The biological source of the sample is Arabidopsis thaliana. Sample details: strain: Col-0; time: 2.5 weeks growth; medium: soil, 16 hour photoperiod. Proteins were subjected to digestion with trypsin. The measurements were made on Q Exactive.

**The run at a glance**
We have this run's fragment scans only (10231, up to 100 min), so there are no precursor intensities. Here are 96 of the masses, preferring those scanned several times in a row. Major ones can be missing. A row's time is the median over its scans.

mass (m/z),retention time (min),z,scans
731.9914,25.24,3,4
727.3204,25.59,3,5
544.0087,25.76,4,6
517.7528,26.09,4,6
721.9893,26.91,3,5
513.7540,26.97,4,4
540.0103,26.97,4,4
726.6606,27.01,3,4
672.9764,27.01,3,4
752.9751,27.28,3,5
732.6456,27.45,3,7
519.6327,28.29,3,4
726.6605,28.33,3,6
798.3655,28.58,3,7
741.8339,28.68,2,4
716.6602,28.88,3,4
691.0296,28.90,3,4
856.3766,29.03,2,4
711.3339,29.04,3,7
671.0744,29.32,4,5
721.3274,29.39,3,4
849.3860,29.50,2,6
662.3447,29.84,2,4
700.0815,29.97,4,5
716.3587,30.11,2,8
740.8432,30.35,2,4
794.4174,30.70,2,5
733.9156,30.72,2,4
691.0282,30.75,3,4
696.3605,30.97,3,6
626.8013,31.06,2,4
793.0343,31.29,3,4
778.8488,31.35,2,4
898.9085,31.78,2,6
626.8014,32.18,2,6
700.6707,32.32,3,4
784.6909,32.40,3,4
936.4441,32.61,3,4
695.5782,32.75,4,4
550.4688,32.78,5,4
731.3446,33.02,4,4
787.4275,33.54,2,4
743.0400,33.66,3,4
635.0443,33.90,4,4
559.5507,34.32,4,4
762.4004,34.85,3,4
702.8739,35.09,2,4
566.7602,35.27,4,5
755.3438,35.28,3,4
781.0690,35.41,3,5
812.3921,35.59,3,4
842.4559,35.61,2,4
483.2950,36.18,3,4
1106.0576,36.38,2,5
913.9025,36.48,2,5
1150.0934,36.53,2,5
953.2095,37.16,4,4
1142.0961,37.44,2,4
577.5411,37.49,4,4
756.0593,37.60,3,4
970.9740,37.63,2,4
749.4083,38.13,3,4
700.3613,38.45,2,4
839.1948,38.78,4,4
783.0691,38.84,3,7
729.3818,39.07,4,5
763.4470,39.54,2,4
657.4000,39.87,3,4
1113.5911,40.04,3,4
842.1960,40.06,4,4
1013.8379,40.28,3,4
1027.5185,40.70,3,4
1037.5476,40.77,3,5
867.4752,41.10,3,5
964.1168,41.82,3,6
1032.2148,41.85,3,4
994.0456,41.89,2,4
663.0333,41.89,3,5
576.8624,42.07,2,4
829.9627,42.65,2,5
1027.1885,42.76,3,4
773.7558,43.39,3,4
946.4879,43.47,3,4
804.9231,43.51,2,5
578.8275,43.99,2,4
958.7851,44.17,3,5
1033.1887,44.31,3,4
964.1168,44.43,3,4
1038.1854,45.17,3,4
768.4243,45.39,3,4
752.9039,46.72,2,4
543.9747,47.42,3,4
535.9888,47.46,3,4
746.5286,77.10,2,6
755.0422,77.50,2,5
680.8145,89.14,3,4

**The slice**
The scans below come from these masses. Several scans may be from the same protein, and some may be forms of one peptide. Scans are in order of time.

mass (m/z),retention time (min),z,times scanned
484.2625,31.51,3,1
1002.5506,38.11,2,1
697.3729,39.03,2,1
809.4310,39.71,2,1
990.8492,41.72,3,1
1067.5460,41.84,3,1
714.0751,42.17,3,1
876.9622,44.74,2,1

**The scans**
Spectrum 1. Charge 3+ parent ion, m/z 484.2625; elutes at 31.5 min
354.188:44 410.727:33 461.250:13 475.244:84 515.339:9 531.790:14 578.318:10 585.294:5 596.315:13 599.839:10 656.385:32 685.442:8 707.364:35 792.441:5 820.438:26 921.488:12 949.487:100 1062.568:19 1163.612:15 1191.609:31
Proposed sequence: FQPKEPRFAAMK via the M+1 peak
Estimated probability: 0.40
Close rivals: something unlisted [0.60]
From: 1-aminocyclopropane-1-carboxylate oxidase 2 (ACO2, Q41931), if the peptide is right
Marked peaks:
y7^2+	410.727
y8^2+	475.244
y7	820.438
y8	949.487

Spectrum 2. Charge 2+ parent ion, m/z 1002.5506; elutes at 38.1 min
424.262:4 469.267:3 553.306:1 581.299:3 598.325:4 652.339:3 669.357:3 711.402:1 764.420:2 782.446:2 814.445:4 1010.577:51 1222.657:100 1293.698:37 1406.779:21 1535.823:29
Proposed sequence: AGINIELAPDPVANQLNVR
Estimated probability: 0.90
From: Protease Do-like 8, chloroplastic (DEGP8, Q9LU10)
Marked peaks:
b6-NH3	581.299
b6	598.325
b7	711.402
b8-H2O	764.420
b8	782.446
y7	814.445
y9	1010.577
y11	1222.657
y12	1293.698
y13	1406.779
y14	1535.823

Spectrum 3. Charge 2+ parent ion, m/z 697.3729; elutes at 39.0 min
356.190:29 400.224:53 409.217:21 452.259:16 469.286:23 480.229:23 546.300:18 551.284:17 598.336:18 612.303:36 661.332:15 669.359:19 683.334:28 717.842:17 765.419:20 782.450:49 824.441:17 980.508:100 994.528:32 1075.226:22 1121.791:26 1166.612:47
Against scan 2, this peptide measures about 610.36 Da lighter. The peaks in common include scan 2's b6 and b8. Shifted by that mass: scan 2's y9 to 400.224 (y4 here), y11 to 612.303 (y6 here), y12 to 683.334 (y7 here).
Proposed sequence: AGINIELAPDPVAN
Estimated probability: 0.90
From: Protease Do-like 8, chloroplastic (DEGP8, Q9LU10)
Marked peaks:
b4	356.190
y4	400.224
b5-NH3	452.259
b5	469.286
b6	598.336
y6	612.303
y7	683.334
b8-NH3	765.419
b8	782.450
b10	994.528

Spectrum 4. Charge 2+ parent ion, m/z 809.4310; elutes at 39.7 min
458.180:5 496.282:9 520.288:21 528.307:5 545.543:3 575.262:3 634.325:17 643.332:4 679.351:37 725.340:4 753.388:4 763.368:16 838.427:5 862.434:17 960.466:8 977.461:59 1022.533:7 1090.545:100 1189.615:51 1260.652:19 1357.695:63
Proposed sequence: IFPAVLDVENPEFK
Estimated probability: 0.99
From: Magnesium-protoporphyrin IX monomethyl ester [oxidative] cyclase, chloroplastic (CRD1, Q9M591)
Marked peaks:
internal PAVLD	496.282
y5	634.325
y12^2+	679.351
y6	763.368
y7	862.434
y8	977.461
y9	1090.545
y10	1189.615
y11	1260.652
y12	1357.695

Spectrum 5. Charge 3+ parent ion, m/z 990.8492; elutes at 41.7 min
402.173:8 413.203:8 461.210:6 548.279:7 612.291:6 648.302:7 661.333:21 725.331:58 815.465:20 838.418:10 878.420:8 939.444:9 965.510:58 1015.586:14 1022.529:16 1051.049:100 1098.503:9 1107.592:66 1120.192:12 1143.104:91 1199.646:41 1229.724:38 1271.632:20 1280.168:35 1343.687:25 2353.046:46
Proposed sequence: VGQQC(cam)LAIGNPFGFDHTLTVGVISGLNR
Estimated probability: 0.90
From: Protease Do-like 8, chloroplastic (DEGP8, Q9LU10)
Marked peaks:
y8	815.465
y18^2+	965.510
y10	1015.586
y19^2+	1022.529
y20^2+	1051.049
y21^2+	1107.592
y22^2+	1143.104
y23^2+	1199.646
y12	1229.724
y25^2+	1343.687

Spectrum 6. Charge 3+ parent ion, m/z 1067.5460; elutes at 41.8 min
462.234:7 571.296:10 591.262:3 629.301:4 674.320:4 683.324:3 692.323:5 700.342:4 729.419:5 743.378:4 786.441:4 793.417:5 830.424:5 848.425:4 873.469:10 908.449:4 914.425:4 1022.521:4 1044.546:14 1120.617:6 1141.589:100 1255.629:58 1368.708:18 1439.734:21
Proposed sequence: DIFSQTGVTIGGGIQTDAAINPGNSGGPLLDSK
Estimated probability: 0.90
From: Protease Do-like 8, chloroplastic (DEGP8, Q9LU10)
Marked peaks:
y12^2+	571.296
b6-H2O	674.320
b6	692.323
y7	729.419
y8	786.441
b8	848.425
y9	873.469
y11	1044.546
y12	1141.589
y13	1255.629
y14	1368.708
y15	1439.734

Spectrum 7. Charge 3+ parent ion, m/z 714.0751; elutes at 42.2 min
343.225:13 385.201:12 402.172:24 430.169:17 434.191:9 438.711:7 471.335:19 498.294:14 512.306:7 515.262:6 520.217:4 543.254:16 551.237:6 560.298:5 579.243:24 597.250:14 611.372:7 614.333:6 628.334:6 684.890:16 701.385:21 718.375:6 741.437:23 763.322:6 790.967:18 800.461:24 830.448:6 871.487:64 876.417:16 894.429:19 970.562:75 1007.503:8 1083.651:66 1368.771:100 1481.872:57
Proposed sequence: GFAGNIVLGDIIVAVDDKPVK
Estimated probability: 0.90
From: Protease Do-like 8, chloroplastic (DEGP8, Q9LU10)
Marked peaks:
b5-NH3	430.169
y4	471.335
b6-NH3	543.254
y13^2+	684.890
y6	701.385
y14^2+	741.437
y15^2+	790.967
y7	800.461
y8	871.487
y9	970.562
y10	1083.651
y13	1368.771
y14	1481.872

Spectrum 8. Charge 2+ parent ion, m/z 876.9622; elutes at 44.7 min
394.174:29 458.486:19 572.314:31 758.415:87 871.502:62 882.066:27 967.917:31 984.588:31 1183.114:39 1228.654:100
Proposed sequence: FYTLEDLLSVSNPVR
Estimated probability: 0.90
From: Fasciclin-like arabinogalactan protein 13 (FLA13, Q9FFH6)
Marked peaks:
b3-H2O	394.174
y5	572.314
y7	758.415
y8	871.502
y9	984.588
y11	1228.654

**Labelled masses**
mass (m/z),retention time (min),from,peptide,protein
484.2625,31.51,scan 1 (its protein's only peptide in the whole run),FQPKEPRFAAMK via the M+1 peak (only a guess),"ACO2, if the peptide is right (rests on one peptide)"
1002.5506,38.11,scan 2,AGINIELAPDPVANQLNVR,DEGP8
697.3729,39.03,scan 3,AGINIELAPDPVAN,DEGP8
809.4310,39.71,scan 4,IFPAVLDVENPEFK,CRD1
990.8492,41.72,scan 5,VGQQC(cam)LAIGNPFGFDHTLTVGVISGLNR,DEGP8
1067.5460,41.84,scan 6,DIFSQTGVTIGGGIQTDAAINPGNSGGPLLDSK,DEGP8
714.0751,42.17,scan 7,GFAGNIVLGDIIVAVDDKPVK,DEGP8
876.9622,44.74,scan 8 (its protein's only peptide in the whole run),FYTLEDLLSVSNPVR,FLA13 (rests on one peptide)

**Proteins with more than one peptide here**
- Scans 2, 3, 5, 6 and 7: 5 peptides of Protease Do-like 8, chloroplastic (DEGP8, Q9LU10). These scans cover residues 240-300, 345-363 and 388-408 of its 448 residues.